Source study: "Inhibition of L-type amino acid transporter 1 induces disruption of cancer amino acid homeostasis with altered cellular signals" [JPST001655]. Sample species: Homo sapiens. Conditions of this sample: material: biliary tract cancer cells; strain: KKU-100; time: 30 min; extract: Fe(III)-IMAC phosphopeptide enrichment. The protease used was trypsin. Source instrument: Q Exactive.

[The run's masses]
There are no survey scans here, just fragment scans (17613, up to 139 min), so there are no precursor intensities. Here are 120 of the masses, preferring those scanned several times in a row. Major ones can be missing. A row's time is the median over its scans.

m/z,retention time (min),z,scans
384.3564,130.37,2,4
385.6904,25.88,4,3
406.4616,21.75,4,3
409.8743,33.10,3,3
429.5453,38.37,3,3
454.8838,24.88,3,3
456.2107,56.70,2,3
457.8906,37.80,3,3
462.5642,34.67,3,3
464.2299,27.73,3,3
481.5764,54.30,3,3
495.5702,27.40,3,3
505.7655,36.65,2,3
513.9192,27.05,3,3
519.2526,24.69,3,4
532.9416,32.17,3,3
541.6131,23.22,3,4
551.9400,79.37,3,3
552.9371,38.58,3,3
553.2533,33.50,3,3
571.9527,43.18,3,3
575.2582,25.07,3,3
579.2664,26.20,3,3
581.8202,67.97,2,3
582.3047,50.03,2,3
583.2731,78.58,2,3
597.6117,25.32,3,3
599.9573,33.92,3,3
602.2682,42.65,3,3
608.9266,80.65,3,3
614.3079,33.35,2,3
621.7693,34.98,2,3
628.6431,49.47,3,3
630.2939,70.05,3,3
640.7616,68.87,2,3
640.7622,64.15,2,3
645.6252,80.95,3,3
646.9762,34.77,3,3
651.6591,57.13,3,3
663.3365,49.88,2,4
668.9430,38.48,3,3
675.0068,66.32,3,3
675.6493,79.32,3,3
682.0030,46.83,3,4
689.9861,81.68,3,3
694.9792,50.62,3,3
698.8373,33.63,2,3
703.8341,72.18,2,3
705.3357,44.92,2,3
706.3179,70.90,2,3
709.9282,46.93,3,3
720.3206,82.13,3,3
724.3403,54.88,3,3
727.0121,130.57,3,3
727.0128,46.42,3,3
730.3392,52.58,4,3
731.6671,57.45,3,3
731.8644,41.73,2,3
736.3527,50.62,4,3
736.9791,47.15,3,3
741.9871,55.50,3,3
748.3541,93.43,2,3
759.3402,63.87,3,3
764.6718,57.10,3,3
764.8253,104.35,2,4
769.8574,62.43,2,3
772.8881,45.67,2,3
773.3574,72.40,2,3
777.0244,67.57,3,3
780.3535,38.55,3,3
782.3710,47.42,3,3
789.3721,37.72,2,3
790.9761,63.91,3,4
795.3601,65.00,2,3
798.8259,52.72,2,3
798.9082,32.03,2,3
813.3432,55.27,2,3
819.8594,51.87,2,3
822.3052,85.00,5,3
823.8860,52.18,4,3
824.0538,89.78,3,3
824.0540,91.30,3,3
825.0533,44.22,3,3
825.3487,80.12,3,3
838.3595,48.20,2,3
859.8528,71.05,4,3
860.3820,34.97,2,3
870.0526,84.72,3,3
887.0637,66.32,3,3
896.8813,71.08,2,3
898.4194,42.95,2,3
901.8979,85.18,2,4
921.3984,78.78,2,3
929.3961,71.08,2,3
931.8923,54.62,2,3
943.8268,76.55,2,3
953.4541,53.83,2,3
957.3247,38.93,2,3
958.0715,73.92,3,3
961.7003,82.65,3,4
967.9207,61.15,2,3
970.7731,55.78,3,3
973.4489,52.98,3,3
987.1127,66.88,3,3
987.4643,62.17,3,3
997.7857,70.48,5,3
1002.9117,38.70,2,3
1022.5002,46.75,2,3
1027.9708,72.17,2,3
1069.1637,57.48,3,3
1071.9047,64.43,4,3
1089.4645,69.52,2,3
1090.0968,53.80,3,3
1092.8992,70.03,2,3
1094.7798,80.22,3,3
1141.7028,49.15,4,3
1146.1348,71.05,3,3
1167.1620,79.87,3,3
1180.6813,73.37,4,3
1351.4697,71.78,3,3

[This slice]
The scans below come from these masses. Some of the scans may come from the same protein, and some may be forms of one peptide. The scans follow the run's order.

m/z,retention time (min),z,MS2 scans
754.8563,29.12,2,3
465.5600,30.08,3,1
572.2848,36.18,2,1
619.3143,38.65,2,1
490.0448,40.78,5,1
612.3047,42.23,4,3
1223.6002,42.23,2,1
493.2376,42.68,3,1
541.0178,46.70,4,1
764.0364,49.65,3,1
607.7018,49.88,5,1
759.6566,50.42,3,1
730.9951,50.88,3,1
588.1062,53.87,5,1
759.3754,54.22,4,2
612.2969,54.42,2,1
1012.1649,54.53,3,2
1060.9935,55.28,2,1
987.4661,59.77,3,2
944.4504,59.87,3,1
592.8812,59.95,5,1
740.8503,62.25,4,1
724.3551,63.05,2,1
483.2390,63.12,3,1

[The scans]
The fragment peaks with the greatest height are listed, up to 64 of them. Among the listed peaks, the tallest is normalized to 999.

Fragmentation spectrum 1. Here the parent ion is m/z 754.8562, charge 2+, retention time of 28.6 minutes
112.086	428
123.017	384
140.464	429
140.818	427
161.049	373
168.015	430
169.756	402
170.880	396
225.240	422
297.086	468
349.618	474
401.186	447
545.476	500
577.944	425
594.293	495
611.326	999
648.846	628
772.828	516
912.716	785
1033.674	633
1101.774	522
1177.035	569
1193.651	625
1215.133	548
Peak labels:
611.326  y6
594.293  y6-NH3
112.086  imm. R-NH3
First choice: [TMT6plex]-GAGATSGS[Phospho]PPAGRN
Reliability: 40%
Other possibilities: [TMT6plex]-GAGAT[Phospho]SGSPPAGRN [10%]; [TMT6plex]-GAGATS[Phospho]GSPPAGRN [10%]; something else [40%]
Too few site-determining ions to place the modification firmly.

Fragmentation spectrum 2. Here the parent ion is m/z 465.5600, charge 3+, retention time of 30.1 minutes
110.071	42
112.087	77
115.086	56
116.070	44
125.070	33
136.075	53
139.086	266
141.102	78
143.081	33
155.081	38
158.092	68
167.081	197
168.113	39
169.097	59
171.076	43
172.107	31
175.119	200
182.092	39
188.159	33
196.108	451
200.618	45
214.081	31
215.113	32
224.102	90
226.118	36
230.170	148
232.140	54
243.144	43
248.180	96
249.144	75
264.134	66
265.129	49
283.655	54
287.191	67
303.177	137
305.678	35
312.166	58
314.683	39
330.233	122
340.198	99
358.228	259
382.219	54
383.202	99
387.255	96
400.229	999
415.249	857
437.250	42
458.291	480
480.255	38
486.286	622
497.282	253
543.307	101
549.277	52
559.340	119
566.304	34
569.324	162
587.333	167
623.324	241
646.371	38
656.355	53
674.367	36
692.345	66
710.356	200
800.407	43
Peak labels:
175.119  y1
232.140  y2
303.177  y3
400.229  y4
200.618  y4 2+
497.282  y5
249.144  y5 2+
287.191  b1
358.228  b2
415.249  b3
486.286  b4
587.333  b5
674.367  b6
158.092  y1-NH3
215.113  y2-NH3
382.219  y4-H2O
383.202  y4-NH3
480.255  y5-NH3
566.304  y6-H3PO4
283.655  y6-H3PO4 2+
623.324  y7-H3PO4
312.166  y7-H3PO4 2+
710.356  y8-H3PO4
569.324  b5-H2O
656.355  b6-H2O
800.407  b8-H3PO4
330.233  a2
387.255  a3
458.291  a4
559.340  a5
646.371  a6
141.102  int PA-CO
169.097  int PA
226.118  int PAG
112.087  imm. R-NH3
230.170  cleaved tag
First choice: [TMT6plex]-GAGATSGS[Phospho]PPAGR
Reliability: 99%

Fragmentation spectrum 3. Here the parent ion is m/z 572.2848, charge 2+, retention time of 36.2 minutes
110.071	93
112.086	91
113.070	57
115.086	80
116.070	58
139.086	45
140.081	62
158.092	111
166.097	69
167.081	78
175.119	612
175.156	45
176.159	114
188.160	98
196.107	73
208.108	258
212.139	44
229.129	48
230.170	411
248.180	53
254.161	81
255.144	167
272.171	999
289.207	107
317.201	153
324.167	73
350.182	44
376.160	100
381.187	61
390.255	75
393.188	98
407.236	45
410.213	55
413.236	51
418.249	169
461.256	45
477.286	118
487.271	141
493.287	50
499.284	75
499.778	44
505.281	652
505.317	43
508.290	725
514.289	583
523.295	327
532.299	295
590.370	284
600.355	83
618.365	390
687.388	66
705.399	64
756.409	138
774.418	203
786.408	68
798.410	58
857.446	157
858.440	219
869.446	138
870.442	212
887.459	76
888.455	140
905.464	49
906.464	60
Peak labels:
175.119  y1
272.171  y2
317.201  b1
418.249  b2
505.281  b3
618.365  b4
705.399  b5
158.092  y1-NH3
254.161  y2-H2O
255.144  y2-NH3
487.271  b3-H2O
600.355  b4-H2O
687.388  b5-H2O
774.418  b6-H3PO4
289.207  a1
390.255  a2
477.286  a3
590.370  a4
523.295  parent-H3PO4 2+
112.086  imm. R-NH3
230.170  cleaved tag
First choice: [TMT6plex]-STSLSS[Phospho]PR
Reliability: 98%

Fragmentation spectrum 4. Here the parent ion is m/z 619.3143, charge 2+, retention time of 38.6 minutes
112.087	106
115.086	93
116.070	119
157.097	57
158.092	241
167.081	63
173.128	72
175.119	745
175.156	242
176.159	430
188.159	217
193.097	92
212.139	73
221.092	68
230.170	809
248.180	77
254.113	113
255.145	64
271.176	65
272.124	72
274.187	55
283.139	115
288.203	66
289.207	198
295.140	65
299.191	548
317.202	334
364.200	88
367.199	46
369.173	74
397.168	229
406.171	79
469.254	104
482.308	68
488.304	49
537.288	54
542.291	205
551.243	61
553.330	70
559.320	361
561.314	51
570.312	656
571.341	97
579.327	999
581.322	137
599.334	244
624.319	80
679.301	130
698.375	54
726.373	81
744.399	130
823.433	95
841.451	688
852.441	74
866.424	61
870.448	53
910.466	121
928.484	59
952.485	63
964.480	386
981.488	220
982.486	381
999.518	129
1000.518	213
Peak labels:
175.119  y1
288.203  y2
559.320  y5
744.399  y7
841.451  y8
397.168  b1
551.243  b3
679.301  b4
158.092  y1-NH3
271.176  y2-NH3
542.291  y5-NH3
581.322  b4-H3PO4
852.441  b7-H3PO4
369.173  a1
254.113  int PSS-H2O
272.124  int PSS
283.139  int PGQ
112.087  imm. R-NH3
230.170  cleaved tag
First choice: [TMT6plex]-S[Phospho]PGQPSSLR
Reliability: 90%

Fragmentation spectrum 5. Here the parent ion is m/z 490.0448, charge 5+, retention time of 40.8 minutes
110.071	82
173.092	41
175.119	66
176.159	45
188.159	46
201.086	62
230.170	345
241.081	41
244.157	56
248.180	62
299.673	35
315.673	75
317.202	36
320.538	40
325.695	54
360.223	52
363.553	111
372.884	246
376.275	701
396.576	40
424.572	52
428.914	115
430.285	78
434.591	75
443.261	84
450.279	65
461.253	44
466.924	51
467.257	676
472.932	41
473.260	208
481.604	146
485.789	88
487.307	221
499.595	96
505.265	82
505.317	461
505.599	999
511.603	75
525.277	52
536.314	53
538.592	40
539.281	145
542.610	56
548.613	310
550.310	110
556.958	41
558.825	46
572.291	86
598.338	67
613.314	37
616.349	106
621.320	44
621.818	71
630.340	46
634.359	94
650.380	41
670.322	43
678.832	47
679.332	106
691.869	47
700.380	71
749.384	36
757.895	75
Peak labels:
376.275  y1
505.317  y2
634.359  y3
630.340  b3
315.673  b3 2+
558.825  b5 2+
372.884  b5 3+
487.307  y2-H2O
244.157  y2-H2O 2+
616.349  y3-H2O
613.314  b3-NH3
485.789  b4-NH3 2+
550.310  b5-NH3 2+
700.380  b8-H3PO4 2+
757.895  b9-H3PO4 2+
230.170  cleaved tag
First choice: [TMT6plex]-ERDK[TMT6plex]EVS[Phospho]DDEAEEK[TMT6plex]
Reliability: 99%

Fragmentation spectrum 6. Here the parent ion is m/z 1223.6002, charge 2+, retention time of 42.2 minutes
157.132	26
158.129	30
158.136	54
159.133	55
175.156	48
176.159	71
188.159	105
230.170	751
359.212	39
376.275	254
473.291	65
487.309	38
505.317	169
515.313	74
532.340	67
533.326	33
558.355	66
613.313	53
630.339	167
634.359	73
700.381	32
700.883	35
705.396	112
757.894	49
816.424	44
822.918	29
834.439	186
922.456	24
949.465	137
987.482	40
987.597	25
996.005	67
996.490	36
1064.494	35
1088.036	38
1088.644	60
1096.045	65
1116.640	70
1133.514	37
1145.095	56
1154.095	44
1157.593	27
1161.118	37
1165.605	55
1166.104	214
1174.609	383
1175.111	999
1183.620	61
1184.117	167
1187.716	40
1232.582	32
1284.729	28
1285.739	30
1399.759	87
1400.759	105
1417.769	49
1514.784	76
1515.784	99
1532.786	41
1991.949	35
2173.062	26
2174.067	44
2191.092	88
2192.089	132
The same neutral mass as scan 5, at another charge. The peaks in common include scan 5's b3, y1, y2 and y3.
Peak labels:
376.275  y1
505.317  y2
634.359  y3
705.396  y4
834.439  y5
949.465  y6
1064.494  y7
359.212  b1
515.313  b2
630.339  b3
987.597  b4
1116.640  b5
487.309  y2-H2O
816.424  y5-H2O
1133.514  y8-H3PO4
1232.582  y9-H3PO4
613.313  b3-NH3
1284.729  b7-H3PO4
1399.759  b8-H3PO4
700.381  b8-H3PO4 2+
1514.784  b9-H3PO4
757.894  b9-H3PO4 2+
922.456  b12-H3PO4 2+
1088.644  a5
1174.609  parent-H3PO4 2+
230.170  cleaved tag
700.883  b8-H3PO4 2+ isotope
1175.111  parent-H3PO4 2+ isotope
1285.739  b7-H3PO4 isotope
1400.759  b8-H3PO4 isotope
1515.784  b9-H3PO4 isotope
First choice: [TMT6plex]-ERDK[TMT6plex]EVS[Phospho]DDEAEEK[TMT6plex]
Reliability: 99%

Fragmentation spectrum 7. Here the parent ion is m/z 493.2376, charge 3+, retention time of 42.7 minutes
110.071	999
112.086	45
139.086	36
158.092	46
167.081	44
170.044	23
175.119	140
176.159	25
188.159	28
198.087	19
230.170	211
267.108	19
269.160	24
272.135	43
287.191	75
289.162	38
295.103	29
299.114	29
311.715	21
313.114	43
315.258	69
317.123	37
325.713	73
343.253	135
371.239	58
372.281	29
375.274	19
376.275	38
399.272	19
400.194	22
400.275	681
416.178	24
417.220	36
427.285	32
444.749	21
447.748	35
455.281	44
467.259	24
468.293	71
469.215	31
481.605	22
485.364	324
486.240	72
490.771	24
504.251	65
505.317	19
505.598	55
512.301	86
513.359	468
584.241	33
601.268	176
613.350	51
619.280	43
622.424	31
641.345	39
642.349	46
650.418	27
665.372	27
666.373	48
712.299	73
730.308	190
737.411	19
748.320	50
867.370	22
Peak labels:
175.119  y1
289.162  y2
417.220  y3
343.253  b1
400.275  b2
513.359  b3
650.418  b4
325.713  b4 2+
447.748  b6 2+
158.092  y1-NH3
272.135  y2-NH3
400.194  y3-NH3
486.240  y4-H3PO4
601.268  y5-H3PO4
730.308  y6-H3PO4
867.370  y7-H3PO4
315.258  a1
372.281  a2
485.364  a3
622.424  a4
267.108  int HE
110.071  imm. H
112.086  imm. R-NH3
230.170  cleaved tag
First choice: [TMT6plex]-LGIHEDS[Phospho]QNR
Reliability: 99%

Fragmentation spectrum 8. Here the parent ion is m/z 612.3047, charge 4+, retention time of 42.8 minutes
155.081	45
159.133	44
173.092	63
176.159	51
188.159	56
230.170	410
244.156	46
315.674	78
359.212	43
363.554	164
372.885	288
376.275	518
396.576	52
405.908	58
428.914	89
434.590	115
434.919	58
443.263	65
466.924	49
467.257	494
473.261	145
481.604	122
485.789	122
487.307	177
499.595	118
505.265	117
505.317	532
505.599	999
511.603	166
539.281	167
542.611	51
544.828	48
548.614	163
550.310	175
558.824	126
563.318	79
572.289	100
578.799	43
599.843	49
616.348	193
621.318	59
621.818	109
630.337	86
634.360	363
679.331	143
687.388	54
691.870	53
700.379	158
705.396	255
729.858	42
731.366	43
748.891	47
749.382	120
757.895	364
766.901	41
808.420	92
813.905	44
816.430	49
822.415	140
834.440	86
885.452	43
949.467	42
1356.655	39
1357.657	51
The same neutral mass as scan 5, at another charge, but 2 min later. Shared peaks include scan 5's b3, b3 2+, b5 2+, b5 3+, y1, y2 and y3.
Peak labels:
376.275  y1
505.317  y2
634.360  y3
705.396  y4
834.440  y5
949.467  y6
359.212  b1
630.337  b3
315.674  b3 2+
558.824  b5 2+
372.885  b5 3+
405.908  b6 3+
487.307  y2-H2O
244.156  y2-H2O 2+
616.348  y3-H2O
687.388  y4-H2O
816.430  y5-H2O
485.789  b4-NH3 2+
550.310  b5-NH3 2+
599.843  b6-NH3 2+
700.379  b8-H3PO4 2+
757.895  b9-H3PO4 2+
822.415  b10-H3PO4 2+
230.170  cleaved tag
First choice: [TMT6plex]-ERDK[TMT6plex]EVS[Phospho]DDEAEEK[TMT6plex]
Reliability: 99%

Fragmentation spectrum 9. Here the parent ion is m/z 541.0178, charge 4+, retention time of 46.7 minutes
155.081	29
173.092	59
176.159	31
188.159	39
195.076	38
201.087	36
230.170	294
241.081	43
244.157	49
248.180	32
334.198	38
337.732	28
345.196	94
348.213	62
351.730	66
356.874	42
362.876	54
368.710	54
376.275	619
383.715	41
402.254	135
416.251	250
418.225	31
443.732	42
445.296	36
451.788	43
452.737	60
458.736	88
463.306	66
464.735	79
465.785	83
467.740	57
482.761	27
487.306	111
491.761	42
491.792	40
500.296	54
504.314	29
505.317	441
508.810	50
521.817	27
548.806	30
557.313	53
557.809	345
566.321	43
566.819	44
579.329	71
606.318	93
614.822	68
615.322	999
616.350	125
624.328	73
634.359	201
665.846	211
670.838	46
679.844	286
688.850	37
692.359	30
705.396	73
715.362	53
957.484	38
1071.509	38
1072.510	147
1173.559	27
Against scan 6, this peptide measures about 285.14 Da lighter. The peaks in common include that scan's y1, y2, y3 and y4. Moved by the same mass: scan 6's b3 to 345.196 (b1 here).
Peak labels:
376.275  y1
505.317  y2
634.359  y3
705.396  y4
345.196  b1
351.730  b2 2+
416.251  b3 2+
465.785  b4 2+
487.306  y2-H2O
244.157  y2-H2O 2+
616.350  y3-H2O
500.296  b5-H3PO4 2+
557.809  b6-H3PO4 2+
615.322  b7-H3PO4 2+
679.844  b8-H3PO4 2+
715.362  b9-H3PO4 2+
173.092  int EA-CO
201.087  int EA
230.170  cleaved tag
First choice: [TMT6plex]-DK[TMT6plex]EVS[Phospho]DDEAEEK[TMT6plex]
Reliability: 99%

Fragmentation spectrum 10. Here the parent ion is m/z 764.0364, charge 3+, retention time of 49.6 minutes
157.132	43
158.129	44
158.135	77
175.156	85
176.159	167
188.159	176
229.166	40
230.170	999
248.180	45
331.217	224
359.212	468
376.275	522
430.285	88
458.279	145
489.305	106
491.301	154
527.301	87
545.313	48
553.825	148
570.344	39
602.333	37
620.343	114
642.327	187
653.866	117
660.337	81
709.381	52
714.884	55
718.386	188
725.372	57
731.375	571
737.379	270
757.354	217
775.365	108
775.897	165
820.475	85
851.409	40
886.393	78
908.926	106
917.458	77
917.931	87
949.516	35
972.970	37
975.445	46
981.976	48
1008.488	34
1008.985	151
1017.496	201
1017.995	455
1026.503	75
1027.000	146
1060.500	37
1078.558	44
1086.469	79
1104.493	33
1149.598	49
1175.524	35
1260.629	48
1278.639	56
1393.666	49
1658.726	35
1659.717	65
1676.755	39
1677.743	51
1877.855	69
Peak labels:
376.275  y1
491.301  y2
620.343  y3
489.305  y4 2+
553.825  y5 2+
653.866  y7 2+
718.386  y8 2+
775.897  y9 2+
359.212  b1
458.279  b2
602.333  y3-H2O
545.313  y5-NH3 2+
709.381  y8-H2O 2+
917.458  y12-H3PO4 2+
527.301  b3-H3PO4
642.327  b4-H3PO4
757.354  b5-H3PO4
886.393  b6-H3PO4
1086.469  b8-H3PO4
851.409  b11-H3PO4 2+
908.926  b12-H3PO4 2+
331.217  a1
430.285  a2
731.375  parent-H3PO4 3+
230.170  cleaved tag
First choice: [TMT6plex]-EVS[Phospho]DDEAEEK[TMT6plex]EDK[TMT6plex]
Reliability: 99%

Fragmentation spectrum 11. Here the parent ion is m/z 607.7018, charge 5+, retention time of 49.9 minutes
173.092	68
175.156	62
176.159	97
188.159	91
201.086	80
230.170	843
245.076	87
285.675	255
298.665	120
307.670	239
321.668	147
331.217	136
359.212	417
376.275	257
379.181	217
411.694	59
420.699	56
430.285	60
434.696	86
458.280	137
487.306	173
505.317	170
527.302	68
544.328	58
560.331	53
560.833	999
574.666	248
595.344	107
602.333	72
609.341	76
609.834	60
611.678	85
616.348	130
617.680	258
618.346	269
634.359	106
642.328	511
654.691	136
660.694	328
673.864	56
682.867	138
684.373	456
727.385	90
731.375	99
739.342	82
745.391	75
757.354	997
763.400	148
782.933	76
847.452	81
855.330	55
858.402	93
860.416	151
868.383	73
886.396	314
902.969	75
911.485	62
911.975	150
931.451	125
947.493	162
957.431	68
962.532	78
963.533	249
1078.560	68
Relative to scan 10, this peptide measures about 744.39 Da heavier. Recurring here: that scan's b1, b2 and y1.
Peak labels:
376.275  y1
505.317  y2
634.359  y3
763.400  y4
560.833  y5 2+
618.346  y6 2+
682.867  y7 2+
574.666  y8 3+
617.680  y9 3+
660.694  y10 3+
684.373  y11 3+
727.385  y12 3+
359.212  b1
458.280  b2
855.330  b5
487.306  y2-H2O
616.348  y3-H2O
745.391  y4-H2O
609.341  y6-H2O 2+
609.834  y6-NH3 2+
673.864  y7-H2O 2+
527.302  b3-H3PO4
642.328  b4-H3PO4
757.354  b5-H3PO4
886.396  b6-H3PO4
957.431  b7-H3PO4
331.217  a1
430.285  a2
173.092  int EA-CO
201.086  int EA
245.076  int DE
602.333  int K[TMT6plex]ED
731.375  int EK[TMT6plex]ED
230.170  cleaved tag
First choice: [TMT6plex]-EVS[Phospho]DDEAEEK[TMT6plex]EDK[TMT6plex]EEEK[TMT6plex]
Reliability: 99%

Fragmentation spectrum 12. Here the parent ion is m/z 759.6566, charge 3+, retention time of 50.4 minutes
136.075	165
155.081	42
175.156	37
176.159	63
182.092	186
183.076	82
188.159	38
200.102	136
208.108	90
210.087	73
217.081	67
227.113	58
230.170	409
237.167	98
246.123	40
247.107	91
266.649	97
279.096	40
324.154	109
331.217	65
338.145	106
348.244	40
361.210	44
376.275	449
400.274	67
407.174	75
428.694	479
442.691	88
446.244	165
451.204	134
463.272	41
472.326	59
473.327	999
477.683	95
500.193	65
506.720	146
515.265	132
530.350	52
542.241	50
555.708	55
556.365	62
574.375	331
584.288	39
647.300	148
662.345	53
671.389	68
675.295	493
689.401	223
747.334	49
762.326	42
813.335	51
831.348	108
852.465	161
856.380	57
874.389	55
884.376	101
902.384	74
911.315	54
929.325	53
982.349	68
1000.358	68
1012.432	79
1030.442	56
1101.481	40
Peak labels:
376.275  y1
473.327  y2
237.167  y2 2+
574.375  y3
689.401  y4
852.465  y5
331.217  b1
446.244  b2
556.365  y3-H2O
671.389  y4-H2O
515.265  b3-H3PO4
675.295  b4-H3PO4
762.326  b5-H3PO4
929.325  b6-H3PO4
1000.358  b7-H3PO4
200.102  int AQ
217.081  int DT
279.096  int YD
136.075  imm. Y
230.170  cleaved tag
First choice: [TMT6plex]-TDS[Phospho]C[Carbamidomethyl]SS[Phospho]AQAQYDTPK[TMT6plex]
Reliability: 90%
Other possibilities: [TMT6plex]-TDSC[Carbamidomethyl]S[Phospho]S[Phospho]AQAQYDTPK[TMT6plex] [5%]
Too few site-determining ions to place the modification firmly.

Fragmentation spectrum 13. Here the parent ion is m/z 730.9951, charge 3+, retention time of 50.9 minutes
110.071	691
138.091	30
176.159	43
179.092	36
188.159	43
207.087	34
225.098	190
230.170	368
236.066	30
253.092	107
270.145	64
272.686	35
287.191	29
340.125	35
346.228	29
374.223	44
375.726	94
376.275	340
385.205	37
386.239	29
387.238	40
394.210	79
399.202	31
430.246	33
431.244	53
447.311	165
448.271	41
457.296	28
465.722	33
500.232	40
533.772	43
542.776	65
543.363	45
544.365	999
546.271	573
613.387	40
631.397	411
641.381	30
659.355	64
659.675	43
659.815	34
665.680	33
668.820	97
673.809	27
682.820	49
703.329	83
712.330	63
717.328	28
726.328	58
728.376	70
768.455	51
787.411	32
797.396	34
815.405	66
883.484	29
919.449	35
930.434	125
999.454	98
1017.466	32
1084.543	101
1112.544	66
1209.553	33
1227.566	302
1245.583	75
Peak labels:
376.275  y1
447.311  y2
544.365  y3
272.686  y3 2+
631.397  y4
768.455  y5
883.484  y6
287.191  b1
374.223  b2
431.244  b3
546.271  b4
659.355  b5
613.387  y4-H2O
375.726  y5-H2O 2+
728.376  b6-H3PO4
815.405  b7-H3PO4
930.434  b8-H3PO4
346.228  a2
207.087  int HS-H2O
225.098  int HS
253.092  int DH
340.125  int DHS
110.071  imm. H
230.170  cleaved tag
First choice: [TMT6plex]-GSGDIS[Phospho]SDS[Phospho]IDHSPAK[TMT6plex]
Reliability: 45%
Other possibilities: [TMT6plex]-GSGDISS[Phospho]DS[Phospho]IDHSPAK[TMT6plex] [30%]; [TMT6plex]-GSGDIS[Phospho]SDSIDHS[Phospho]PAK[TMT6plex] [15%]; [TMT6plex]-GSGDISS[Phospho]DSIDHS[Phospho]PAK[TMT6plex] [10%]
Too few site-determining ions to place the modification firmly.

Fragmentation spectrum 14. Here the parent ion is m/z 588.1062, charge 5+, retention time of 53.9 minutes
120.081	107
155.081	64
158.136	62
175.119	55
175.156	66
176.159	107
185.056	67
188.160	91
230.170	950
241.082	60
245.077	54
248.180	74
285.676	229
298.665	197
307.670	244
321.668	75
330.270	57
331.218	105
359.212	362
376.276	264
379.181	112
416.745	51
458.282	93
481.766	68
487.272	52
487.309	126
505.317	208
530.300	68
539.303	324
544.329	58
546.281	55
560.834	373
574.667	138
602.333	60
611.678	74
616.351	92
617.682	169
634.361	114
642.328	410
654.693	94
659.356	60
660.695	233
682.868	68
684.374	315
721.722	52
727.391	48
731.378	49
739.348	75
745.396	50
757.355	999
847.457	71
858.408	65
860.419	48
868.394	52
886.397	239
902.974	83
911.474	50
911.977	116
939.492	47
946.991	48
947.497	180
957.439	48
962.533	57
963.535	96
Compared with scan 11, the neutral mass is about 97.98 Da lighter. The peaks in common include scan 11's y3, y5 2+, y7 2+, y8 3+, y9 3+, y10 3+, y11 3+ and y12 3+. Shifted by that mass: that scan's b5 to 757.355.
Peak labels:
376.276  y1
505.317  y2
634.361  y3
560.834  y5 2+
682.868  y7 2+
574.667  y8 3+
617.682  y9 3+
660.695  y10 3+
684.374  y11 3+
727.391  y12 3+
359.212  b1
458.282  b2
642.328  b4
757.355  b5
886.397  b6
957.439  b7
487.309  y2-H2O
616.351  y3-H2O
745.396  y4-H2O
739.348  b5-H2O
868.394  b6-H2O
331.218  a1
858.408  a6
185.056  int S[Dehydrated]D
245.077  int DE
602.333  int K[TMT6plex]ED
731.378  int EK[TMT6plex]ED
230.170  cleaved tag
First choice: [TMT6plex]-EVS[Dehydrated]DDEAEEK[TMT6plex]EDK[TMT6plex]EEEK[TMT6plex]
Reliability: 80%
Other possibilities: [TMT6plex]-EVSD[Dehydrated]DEAEEK[TMT6plex]EDK[TMT6plex]EEEK[TMT6plex] [5%]; something else [15%]
Too few site-determining ions to place the modification firmly.

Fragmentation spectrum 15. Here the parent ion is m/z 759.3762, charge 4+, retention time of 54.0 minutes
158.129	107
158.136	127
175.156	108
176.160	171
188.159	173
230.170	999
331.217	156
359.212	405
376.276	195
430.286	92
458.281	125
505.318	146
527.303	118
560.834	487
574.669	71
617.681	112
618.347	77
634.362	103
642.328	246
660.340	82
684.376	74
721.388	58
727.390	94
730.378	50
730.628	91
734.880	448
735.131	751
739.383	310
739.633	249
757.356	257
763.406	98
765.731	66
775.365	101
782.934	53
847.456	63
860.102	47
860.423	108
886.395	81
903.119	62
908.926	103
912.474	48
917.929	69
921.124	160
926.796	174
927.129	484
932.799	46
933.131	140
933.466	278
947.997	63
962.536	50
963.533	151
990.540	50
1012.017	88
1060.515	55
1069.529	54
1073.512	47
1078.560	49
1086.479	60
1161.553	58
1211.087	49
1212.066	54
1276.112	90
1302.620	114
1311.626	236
The same neutral mass as scan 11, at another charge, but 4 min later. Recurring here: scan 11's y3, y4, y5 2+, y6 2+, y8 3+, y9 3+, y11 3+ and y12 3+.
Peak labels:
376.276  y1
505.318  y2
634.362  y3
763.406  y4
560.834  y5 2+
618.347  y6 2+
574.669  y8 3+
617.681  y9 3+
990.540  y10 2+
684.376  y11 3+
727.390  y12 3+
765.731  y13 3+
359.212  b1
458.281  b2
527.303  b3-H3PO4
642.328  b4-H3PO4
757.356  b5-H3PO4
886.395  b6-H3PO4
1086.479  b8-H3PO4
908.926  b12-H3PO4 2+
331.217  a1
430.286  a2
734.880  parent-H3PO4 4+
230.170  cleaved tag
735.131  parent-H3PO4 4+ isotope
First choice: [TMT6plex]-EVS[Phospho]DDEAEEK[TMT6plex]EDK[TMT6plex]EEEK[TMT6plex]
Reliability: 99%

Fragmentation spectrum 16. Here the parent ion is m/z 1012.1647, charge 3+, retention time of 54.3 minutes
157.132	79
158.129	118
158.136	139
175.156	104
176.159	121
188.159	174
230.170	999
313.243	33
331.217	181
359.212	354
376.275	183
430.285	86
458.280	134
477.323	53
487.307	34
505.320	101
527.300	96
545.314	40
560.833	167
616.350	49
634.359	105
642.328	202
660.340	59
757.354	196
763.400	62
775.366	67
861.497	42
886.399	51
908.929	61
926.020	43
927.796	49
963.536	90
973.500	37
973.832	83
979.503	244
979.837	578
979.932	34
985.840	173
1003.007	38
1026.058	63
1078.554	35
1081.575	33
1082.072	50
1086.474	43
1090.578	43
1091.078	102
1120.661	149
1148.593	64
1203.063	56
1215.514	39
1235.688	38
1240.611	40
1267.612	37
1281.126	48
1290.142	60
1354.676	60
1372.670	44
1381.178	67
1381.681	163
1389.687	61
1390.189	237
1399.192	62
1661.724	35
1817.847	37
The same neutral mass as scan 11, in a different charge state, but 4 min later. The peaks in common include scan 11's b1, b2, y1, y2, y3, y4 and y5 2+.
Peak labels:
376.275  y1
505.320  y2
634.359  y3
763.400  y4
1120.661  y5
560.833  y5 2+
1235.688  y6
861.497  y8 2+
926.020  y9 2+
1026.058  y11 2+
1090.578  y12 2+
359.212  b1
458.280  b2
487.307  y2-H2O
616.350  y3-H2O
1081.575  y12-H2O 2+
1082.072  y12-NH3 2+
527.300  b3-H3PO4
642.328  b4-H3PO4
757.354  b5-H3PO4
886.399  b6-H3PO4
1086.474  b8-H3PO4
1215.514  b9-H3PO4
908.929  b12-H3PO4 2+
1281.126  b16-H3PO4 2+
331.217  a1
430.285  a2
979.503  parent-H3PO4 3+
230.170  cleaved tag
979.837  parent-H3PO4 3+ isotope
1091.078  y12 2+ isotope
First choice: [TMT6plex]-EVS[Phospho]DDEAEEK[TMT6plex]EDK[TMT6plex]EEEK[TMT6plex]
Reliability: 99%

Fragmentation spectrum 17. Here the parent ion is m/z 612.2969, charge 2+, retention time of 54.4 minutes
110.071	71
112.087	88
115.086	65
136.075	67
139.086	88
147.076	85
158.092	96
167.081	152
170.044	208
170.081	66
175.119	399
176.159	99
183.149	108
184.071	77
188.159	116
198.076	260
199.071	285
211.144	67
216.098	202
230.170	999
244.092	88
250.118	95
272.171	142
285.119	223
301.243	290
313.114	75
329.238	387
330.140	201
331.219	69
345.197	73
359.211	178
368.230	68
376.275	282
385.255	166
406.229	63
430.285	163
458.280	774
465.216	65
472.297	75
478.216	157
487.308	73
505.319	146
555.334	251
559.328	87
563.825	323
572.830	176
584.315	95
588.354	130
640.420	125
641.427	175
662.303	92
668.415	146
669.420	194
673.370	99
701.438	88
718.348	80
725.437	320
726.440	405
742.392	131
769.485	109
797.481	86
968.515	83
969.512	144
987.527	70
Peak labels:
147.076  y1
329.238  b1
458.280  b2
555.334  b3
668.415  b4
725.437  b5
216.098  y2-H3PO4
330.140  y3-H3PO4
301.243  a1
430.285  a2
640.420  a4
230.170  cleaved tag
First choice: [TMT6plex]-VEPLGANS[Phospho]Q
Reliability: 99%

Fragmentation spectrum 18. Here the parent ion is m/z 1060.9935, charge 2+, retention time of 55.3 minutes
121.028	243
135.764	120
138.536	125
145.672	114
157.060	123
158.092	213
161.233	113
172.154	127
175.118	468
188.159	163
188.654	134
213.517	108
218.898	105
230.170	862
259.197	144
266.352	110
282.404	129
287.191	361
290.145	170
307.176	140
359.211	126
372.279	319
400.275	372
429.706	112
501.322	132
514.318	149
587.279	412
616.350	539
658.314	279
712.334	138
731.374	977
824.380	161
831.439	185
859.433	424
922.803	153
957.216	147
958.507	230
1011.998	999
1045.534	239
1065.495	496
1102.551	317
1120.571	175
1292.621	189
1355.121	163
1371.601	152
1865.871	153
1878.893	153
Peak labels:
175.118  y1
290.145  y2
587.279  y5
658.314  y6
287.191  b1
400.275  b2
501.322  b3
616.350  b4
731.374  b5
859.433  b6
958.507  b7
1045.534  b8
1102.551  b9
158.092  y1-NH3
824.380  y8-H3PO4
1065.495  y11-H3PO4
1292.621  y13-H3PO4
259.197  a1
372.279  a2
831.439  a6
1011.998  parent-H3PO4 2+
230.170  cleaved tag
First choice: [TMT6plex]-GLTDDQVSGPPS[Phospho]APAEDR
Reliability: 99%

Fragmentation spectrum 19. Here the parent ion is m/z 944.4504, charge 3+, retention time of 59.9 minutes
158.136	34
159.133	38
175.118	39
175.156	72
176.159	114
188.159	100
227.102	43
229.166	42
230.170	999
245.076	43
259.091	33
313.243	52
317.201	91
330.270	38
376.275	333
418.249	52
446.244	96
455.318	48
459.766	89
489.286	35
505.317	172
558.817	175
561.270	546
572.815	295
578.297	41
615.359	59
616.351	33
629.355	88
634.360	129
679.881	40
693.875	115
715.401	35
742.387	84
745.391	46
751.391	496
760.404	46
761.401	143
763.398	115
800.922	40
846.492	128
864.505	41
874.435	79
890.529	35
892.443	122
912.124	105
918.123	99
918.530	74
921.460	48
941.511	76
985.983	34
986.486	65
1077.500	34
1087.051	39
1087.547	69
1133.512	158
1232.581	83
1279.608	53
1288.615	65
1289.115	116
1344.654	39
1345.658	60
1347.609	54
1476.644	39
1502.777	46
Peak labels:
376.275  y1
505.317  y2
634.360  y3
763.398  y4
892.443  y5
317.201  b1
446.244  b2
561.270  b3
918.530  b4
459.766  b4 2+
572.815  b6 2+
629.355  b7 2+
693.875  b8 2+
751.391  b9 2+
800.922  b10 2+
616.351  y3-H2O
745.391  y4-H2O
874.435  y5-H2O
1133.512  y8-H3PO4
1232.581  y9-H3PO4
1347.609  y10-H3PO4
1476.644  y11-H3PO4
1087.051  y15-H3PO4 2+
742.387  b9-H2O 2+
921.460  b13-H3PO4 2+
985.983  b14-H3PO4 2+
418.249  a2
890.529  a4
227.102  int PE
245.076  int ED
259.091  int EE
455.318  int K[TMT6plex]P
230.170  cleaved tag
986.486  b14-H3PO4 2+ isotope
1087.547  y15-H3PO4 2+ isotope
First choice: [TMT6plex]-SEDK[TMT6plex]PEIEDVGS[Phospho]DEEEEK[TMT6plex]
Reliability: 99%

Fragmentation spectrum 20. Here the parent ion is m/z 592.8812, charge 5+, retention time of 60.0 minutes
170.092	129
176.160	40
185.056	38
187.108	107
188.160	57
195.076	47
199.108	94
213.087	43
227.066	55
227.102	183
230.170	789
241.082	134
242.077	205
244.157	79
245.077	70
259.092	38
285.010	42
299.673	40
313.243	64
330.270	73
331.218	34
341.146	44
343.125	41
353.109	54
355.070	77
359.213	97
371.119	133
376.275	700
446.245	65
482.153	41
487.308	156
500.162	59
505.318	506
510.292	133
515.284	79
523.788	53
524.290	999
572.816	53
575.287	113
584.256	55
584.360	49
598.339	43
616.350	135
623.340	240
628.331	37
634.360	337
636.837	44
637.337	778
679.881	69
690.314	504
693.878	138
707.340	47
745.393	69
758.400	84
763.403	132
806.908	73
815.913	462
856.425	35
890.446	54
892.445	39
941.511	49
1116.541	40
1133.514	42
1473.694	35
Against scan 19, this peptide measures about 129.04 Da heavier. The peaks in common include that scan's y1, y2, y3, y4 and y5. Moved by the same mass, divided by the ion's charge: that scan's b1 to 446.245 (b2 here), b2 to 575.287 (b3 here), b3 to 690.314 (b4 here), b4 2+ to 524.290 (b5 2+ here), b6 2+ to 637.337 (b7 2+ here).
Peak labels:
376.275  y1
505.318  y2
634.360  y3
763.403  y4
892.445  y5
359.213  b1
446.245  b2
575.287  b3
690.314  b4
524.290  b5 2+
572.816  b6 2+
637.337  b7 2+
693.878  b8 2+
758.400  b9 2+
815.913  b10 2+
487.308  y2-H2O
244.157  y2-H2O 2+
616.350  y3-H2O
745.393  y4-H2O
1133.514  y8-H3PO4
515.284  b5-H2O 2+
628.331  b7-H2O 2+
806.908  b10-H2O 2+
331.218  a1
199.108  int PE-CO
227.066  int ED-H2O
227.102  int PE
241.082  int EE-H2O
245.077  int ED
259.092  int EE
584.256  int PEIED
584.360  int K[TMT6plex]PE
230.170  cleaved tag
First choice: [TMT6plex]-ESEDK[TMT6plex]PEIEDVGS[Phospho]DEEEEK[TMT6plex]
Reliability: 99%

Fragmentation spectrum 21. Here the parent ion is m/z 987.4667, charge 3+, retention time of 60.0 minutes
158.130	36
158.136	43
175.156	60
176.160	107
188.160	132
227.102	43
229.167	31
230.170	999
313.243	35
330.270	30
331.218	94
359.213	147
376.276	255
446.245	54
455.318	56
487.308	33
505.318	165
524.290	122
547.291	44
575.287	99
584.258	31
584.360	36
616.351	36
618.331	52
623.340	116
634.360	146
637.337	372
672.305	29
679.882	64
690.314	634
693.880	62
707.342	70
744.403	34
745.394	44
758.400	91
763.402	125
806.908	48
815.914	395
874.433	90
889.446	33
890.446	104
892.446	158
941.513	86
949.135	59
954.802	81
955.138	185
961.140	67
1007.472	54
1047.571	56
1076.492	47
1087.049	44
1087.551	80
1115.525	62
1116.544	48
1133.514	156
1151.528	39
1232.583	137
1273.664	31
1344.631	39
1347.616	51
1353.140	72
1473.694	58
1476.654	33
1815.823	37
The same neutral mass as scan 20, in a different charge state and at about the same time. Shared peaks include scan 20's b8 2+, b9 2+, b10 2+, y1, y2, y3, y4 and y5.
Peak labels:
376.276  y1
505.318  y2
634.360  y3
763.402  y4
892.446  y5
1007.472  y6
359.213  b1
446.245  b2
575.287  b3
690.314  b4
1047.571  b5
524.290  b5 2+
1273.664  b7
637.337  b7 2+
693.880  b8 2+
758.400  b9 2+
815.914  b10 2+
487.308  y2-H2O
616.351  y3-H2O
745.394  y4-H2O
874.433  y5-H2O
1076.492  y7-H3PO4
1133.514  y8-H3PO4
1232.583  y9-H3PO4
1347.616  y10-H3PO4
1476.654  y11-H3PO4
1815.823  y14-H3PO4
1087.049  y15-H3PO4 2+
672.305  b4-H2O
806.908  b10-H2O 2+
331.218  a1
547.291  a3
954.802  parent-H3PO4 3+
227.102  int PE
455.318  int K[TMT6plex]P
584.258  int PEIED
584.360  int K[TMT6plex]PE
230.170  cleaved tag
955.138  parent-H3PO4 3+ isotope
1087.551  y15-H3PO4 2+ isotope
First choice: [TMT6plex]-ESEDK[TMT6plex]PEIEDVGS[Phospho]DEEEEK[TMT6plex]
Reliability: 99%

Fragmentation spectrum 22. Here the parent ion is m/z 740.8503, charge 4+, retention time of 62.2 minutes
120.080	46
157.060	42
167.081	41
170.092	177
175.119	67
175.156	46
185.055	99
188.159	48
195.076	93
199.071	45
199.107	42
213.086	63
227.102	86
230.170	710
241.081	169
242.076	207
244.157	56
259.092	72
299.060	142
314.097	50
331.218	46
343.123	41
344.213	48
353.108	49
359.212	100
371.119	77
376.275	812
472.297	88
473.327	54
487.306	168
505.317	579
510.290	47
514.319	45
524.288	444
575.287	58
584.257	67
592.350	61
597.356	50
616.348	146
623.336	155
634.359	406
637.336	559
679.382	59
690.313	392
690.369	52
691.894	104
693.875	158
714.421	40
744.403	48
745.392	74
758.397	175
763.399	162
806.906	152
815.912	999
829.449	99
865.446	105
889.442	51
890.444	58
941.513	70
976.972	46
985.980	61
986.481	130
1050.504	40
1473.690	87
Same neutral mass as scan 20, in a different charge state, but 2 min later. Shared peaks include scan 20's b7 2+, b8 2+, b9 2+, b10 2+, y1, y2, y3 and y4.
Peak labels:
376.275  y1
505.317  y2
634.359  y3
763.399  y4
359.212  b1
575.287  b3
690.313  b4
524.288  b5 2+
637.336  b7 2+
693.875  b8 2+
758.397  b9 2+
815.912  b10 2+
865.446  b11 2+
487.306  y2-H2O
244.157  y2-H2O 2+
616.348  y3-H2O
745.392  y4-H2O
806.906  b10-H2O 2+
985.980  b14-H3PO4 2+
1050.504  b15-H3PO4 2+
331.218  a1
199.107  int PE-CO
227.102  int PE
241.081  int EE-H2O
259.092  int EE
584.257  int PEIED
230.170  cleaved tag
986.481  b14-H3PO4 2+ isotope
First choice: [TMT6plex]-ESEDK[TMT6plex]PEIEDVGS[Phospho]DEEEEK[TMT6plex]
Reliability: 99%

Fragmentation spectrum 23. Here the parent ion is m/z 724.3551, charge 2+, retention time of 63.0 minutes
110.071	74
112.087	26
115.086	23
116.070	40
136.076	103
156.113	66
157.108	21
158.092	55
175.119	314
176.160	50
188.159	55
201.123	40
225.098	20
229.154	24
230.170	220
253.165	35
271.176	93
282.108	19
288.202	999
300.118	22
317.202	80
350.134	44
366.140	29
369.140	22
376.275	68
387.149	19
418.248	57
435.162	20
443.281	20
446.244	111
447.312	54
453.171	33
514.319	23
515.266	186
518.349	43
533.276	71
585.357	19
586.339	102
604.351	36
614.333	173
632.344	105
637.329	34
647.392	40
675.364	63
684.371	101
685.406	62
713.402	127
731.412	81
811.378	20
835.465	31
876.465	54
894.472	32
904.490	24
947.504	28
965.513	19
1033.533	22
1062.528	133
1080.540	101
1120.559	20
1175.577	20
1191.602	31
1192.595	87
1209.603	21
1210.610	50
Peak labels:
175.119  y1
288.202  y2
637.329  y5
835.465  y7
317.202  b1
446.244  b2
811.378  b5
157.108  y1-H2O
158.092  y1-NH3
271.176  y2-NH3
904.490  y8-H3PO4
1033.533  y9-H3PO4
515.266  b3-H3PO4
614.333  b4-H3PO4
713.402  b5-H3PO4
876.465  b6-H3PO4
947.504  b7-H3PO4
1062.528  b8-H3PO4
418.248  a2
675.364  parent-H3PO4 2+
350.134  int YAD
366.140  int S[Phospho]VV
112.087  imm. R-NH3
136.076  imm. Y
230.170  cleaved tag
First choice: [TMT6plex]-SES[Phospho]VVYADIR
Reliability: 99%

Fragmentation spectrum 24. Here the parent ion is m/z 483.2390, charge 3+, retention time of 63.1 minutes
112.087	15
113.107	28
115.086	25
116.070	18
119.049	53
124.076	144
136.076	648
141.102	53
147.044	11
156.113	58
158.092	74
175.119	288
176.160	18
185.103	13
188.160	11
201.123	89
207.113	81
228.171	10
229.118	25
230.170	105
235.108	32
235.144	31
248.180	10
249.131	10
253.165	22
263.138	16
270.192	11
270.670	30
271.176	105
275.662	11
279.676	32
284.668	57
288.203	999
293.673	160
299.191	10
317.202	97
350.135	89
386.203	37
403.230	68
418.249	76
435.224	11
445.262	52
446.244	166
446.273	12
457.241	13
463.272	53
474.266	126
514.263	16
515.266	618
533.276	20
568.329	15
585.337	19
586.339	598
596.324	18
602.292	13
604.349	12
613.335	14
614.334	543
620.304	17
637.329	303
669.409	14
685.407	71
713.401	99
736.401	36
Same neutral mass as scan 23, in a different charge state and at about the same time. Shared peaks include that scan's b1, b2, y1, y2 and y5.
Peak labels:
175.119  y1
288.203  y2
403.230  y3
474.266  y4
637.329  y5
736.401  y6
317.202  b1
446.244  b2
158.092  y1-NH3
270.192  y2-H2O
271.176  y2-NH3
386.203  y3-NH3
457.241  y4-NH3
620.304  y5-NH3
515.266  b3-H3PO4
614.334  b4-H3PO4
713.401  b5-H3PO4
418.249  a2
201.123  int DI-CO
207.113  int YA-CO
229.118  int DI
235.108  int YA
235.144  int VY-CO
263.138  int VY
350.135  int YAD
112.087  imm. R-NH3
136.076  imm. Y
230.170  cleaved tag
First choice: [TMT6plex]-SES[Phospho]VVYADIR
Reliability: 99%

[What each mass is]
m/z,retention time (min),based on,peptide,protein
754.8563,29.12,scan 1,[TMT6plex]-GAGATSGS[Phospho]PPAGRN (only a guess),"MGMT, if the peptide is right"
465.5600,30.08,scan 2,[TMT6plex]-GAGATSGS[Phospho]PPAGR,MGMT
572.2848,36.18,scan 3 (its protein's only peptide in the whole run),[TMT6plex]-STSLSS[Phospho]PR,TOPORS (rests on one peptide)
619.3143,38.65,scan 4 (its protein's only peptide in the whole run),[TMT6plex]-S[Phospho]PGQPSSLR,SZT2 (rests on one peptide)
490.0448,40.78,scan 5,[TMT6plex]-ERDK[TMT6plex]EVS[Phospho]DDEAEEK[TMT6plex],HSP90AA1
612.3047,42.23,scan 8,[TMT6plex]-ERDK[TMT6plex]EVS[Phospho]DDEAEEK[TMT6plex],HSP90AA1
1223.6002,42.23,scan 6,[TMT6plex]-ERDK[TMT6plex]EVS[Phospho]DDEAEEK[TMT6plex],HSP90AA1
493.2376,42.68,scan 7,[TMT6plex]-LGIHEDS[Phospho]QNR,HSP90AA1
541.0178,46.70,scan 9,[TMT6plex]-DK[TMT6plex]EVS[Phospho]DDEAEEK[TMT6plex],HSP90AA1
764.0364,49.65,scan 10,[TMT6plex]-EVS[Phospho]DDEAEEK[TMT6plex]EDK[TMT6plex],HSP90AA1
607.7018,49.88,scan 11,[TMT6plex]-EVS[Phospho]DDEAEEK[TMT6plex]EDK[TMT6plex]EEEK[TMT6plex],HSP90AA1
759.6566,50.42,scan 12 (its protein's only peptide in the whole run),[TMT6plex]-TDS[Phospho]C[Carbamidomethyl]SS[Phospho]AQAQYDTPK[TMT6plex] (site uncertain),DCBLD2 (rests on one peptide)
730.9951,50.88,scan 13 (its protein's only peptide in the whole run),[TMT6plex]-GSGDIS[Phospho]SDS[Phospho]IDHSPAK[TMT6plex] (site uncertain),SUV39H2 (rests on one peptide)
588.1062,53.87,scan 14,[TMT6plex]-EVS[Dehydrated]DDEAEEK[TMT6plex]EDK[TMT6plex]EEEK[TMT6plex] (site uncertain),HSP90AA1
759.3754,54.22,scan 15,[TMT6plex]-EVS[Phospho]DDEAEEK[TMT6plex]EDK[TMT6plex]EEEK[TMT6plex],HSP90AA1
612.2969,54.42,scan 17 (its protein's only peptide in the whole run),[TMT6plex]-VEPLGANS[Phospho]Q,CYP4F11 (rests on one peptide)
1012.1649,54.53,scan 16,[TMT6plex]-EVS[Phospho]DDEAEEK[TMT6plex]EDK[TMT6plex]EEEK[TMT6plex],HSP90AA1
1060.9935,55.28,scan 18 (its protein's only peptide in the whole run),[TMT6plex]-GLTDDQVSGPPS[Phospho]APAEDR,TFG (rests on one peptide)
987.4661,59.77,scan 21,[TMT6plex]-ESEDK[TMT6plex]PEIEDVGS[Phospho]DEEEEK[TMT6plex],HSP90AA1
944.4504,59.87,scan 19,[TMT6plex]-SEDK[TMT6plex]PEIEDVGS[Phospho]DEEEEK[TMT6plex],HSP90AA1
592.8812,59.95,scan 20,[TMT6plex]-ESEDK[TMT6plex]PEIEDVGS[Phospho]DEEEEK[TMT6plex],HSP90AA1
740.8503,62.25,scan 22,[TMT6plex]-ESEDK[TMT6plex]PEIEDVGS[Phospho]DEEEEK[TMT6plex],HSP90AA1
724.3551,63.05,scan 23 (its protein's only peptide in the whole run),[TMT6plex]-SES[Phospho]VVYADIR,MPZL1 (rests on one peptide)
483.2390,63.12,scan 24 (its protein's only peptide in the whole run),[TMT6plex]-SES[Phospho]VVYADIR,MPZL1 (rests on one peptide)

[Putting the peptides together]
- Scans 5, 6, 7, 8, 9, 10, 11, 14, 15, 16, 19, 20, 21 and 22: 7 peptides of Heat shock protein HSP 90-alpha (HSP90AA1, P07900). These scans cover residues 225-245, 251-269 and 447-456 of its 732 residues.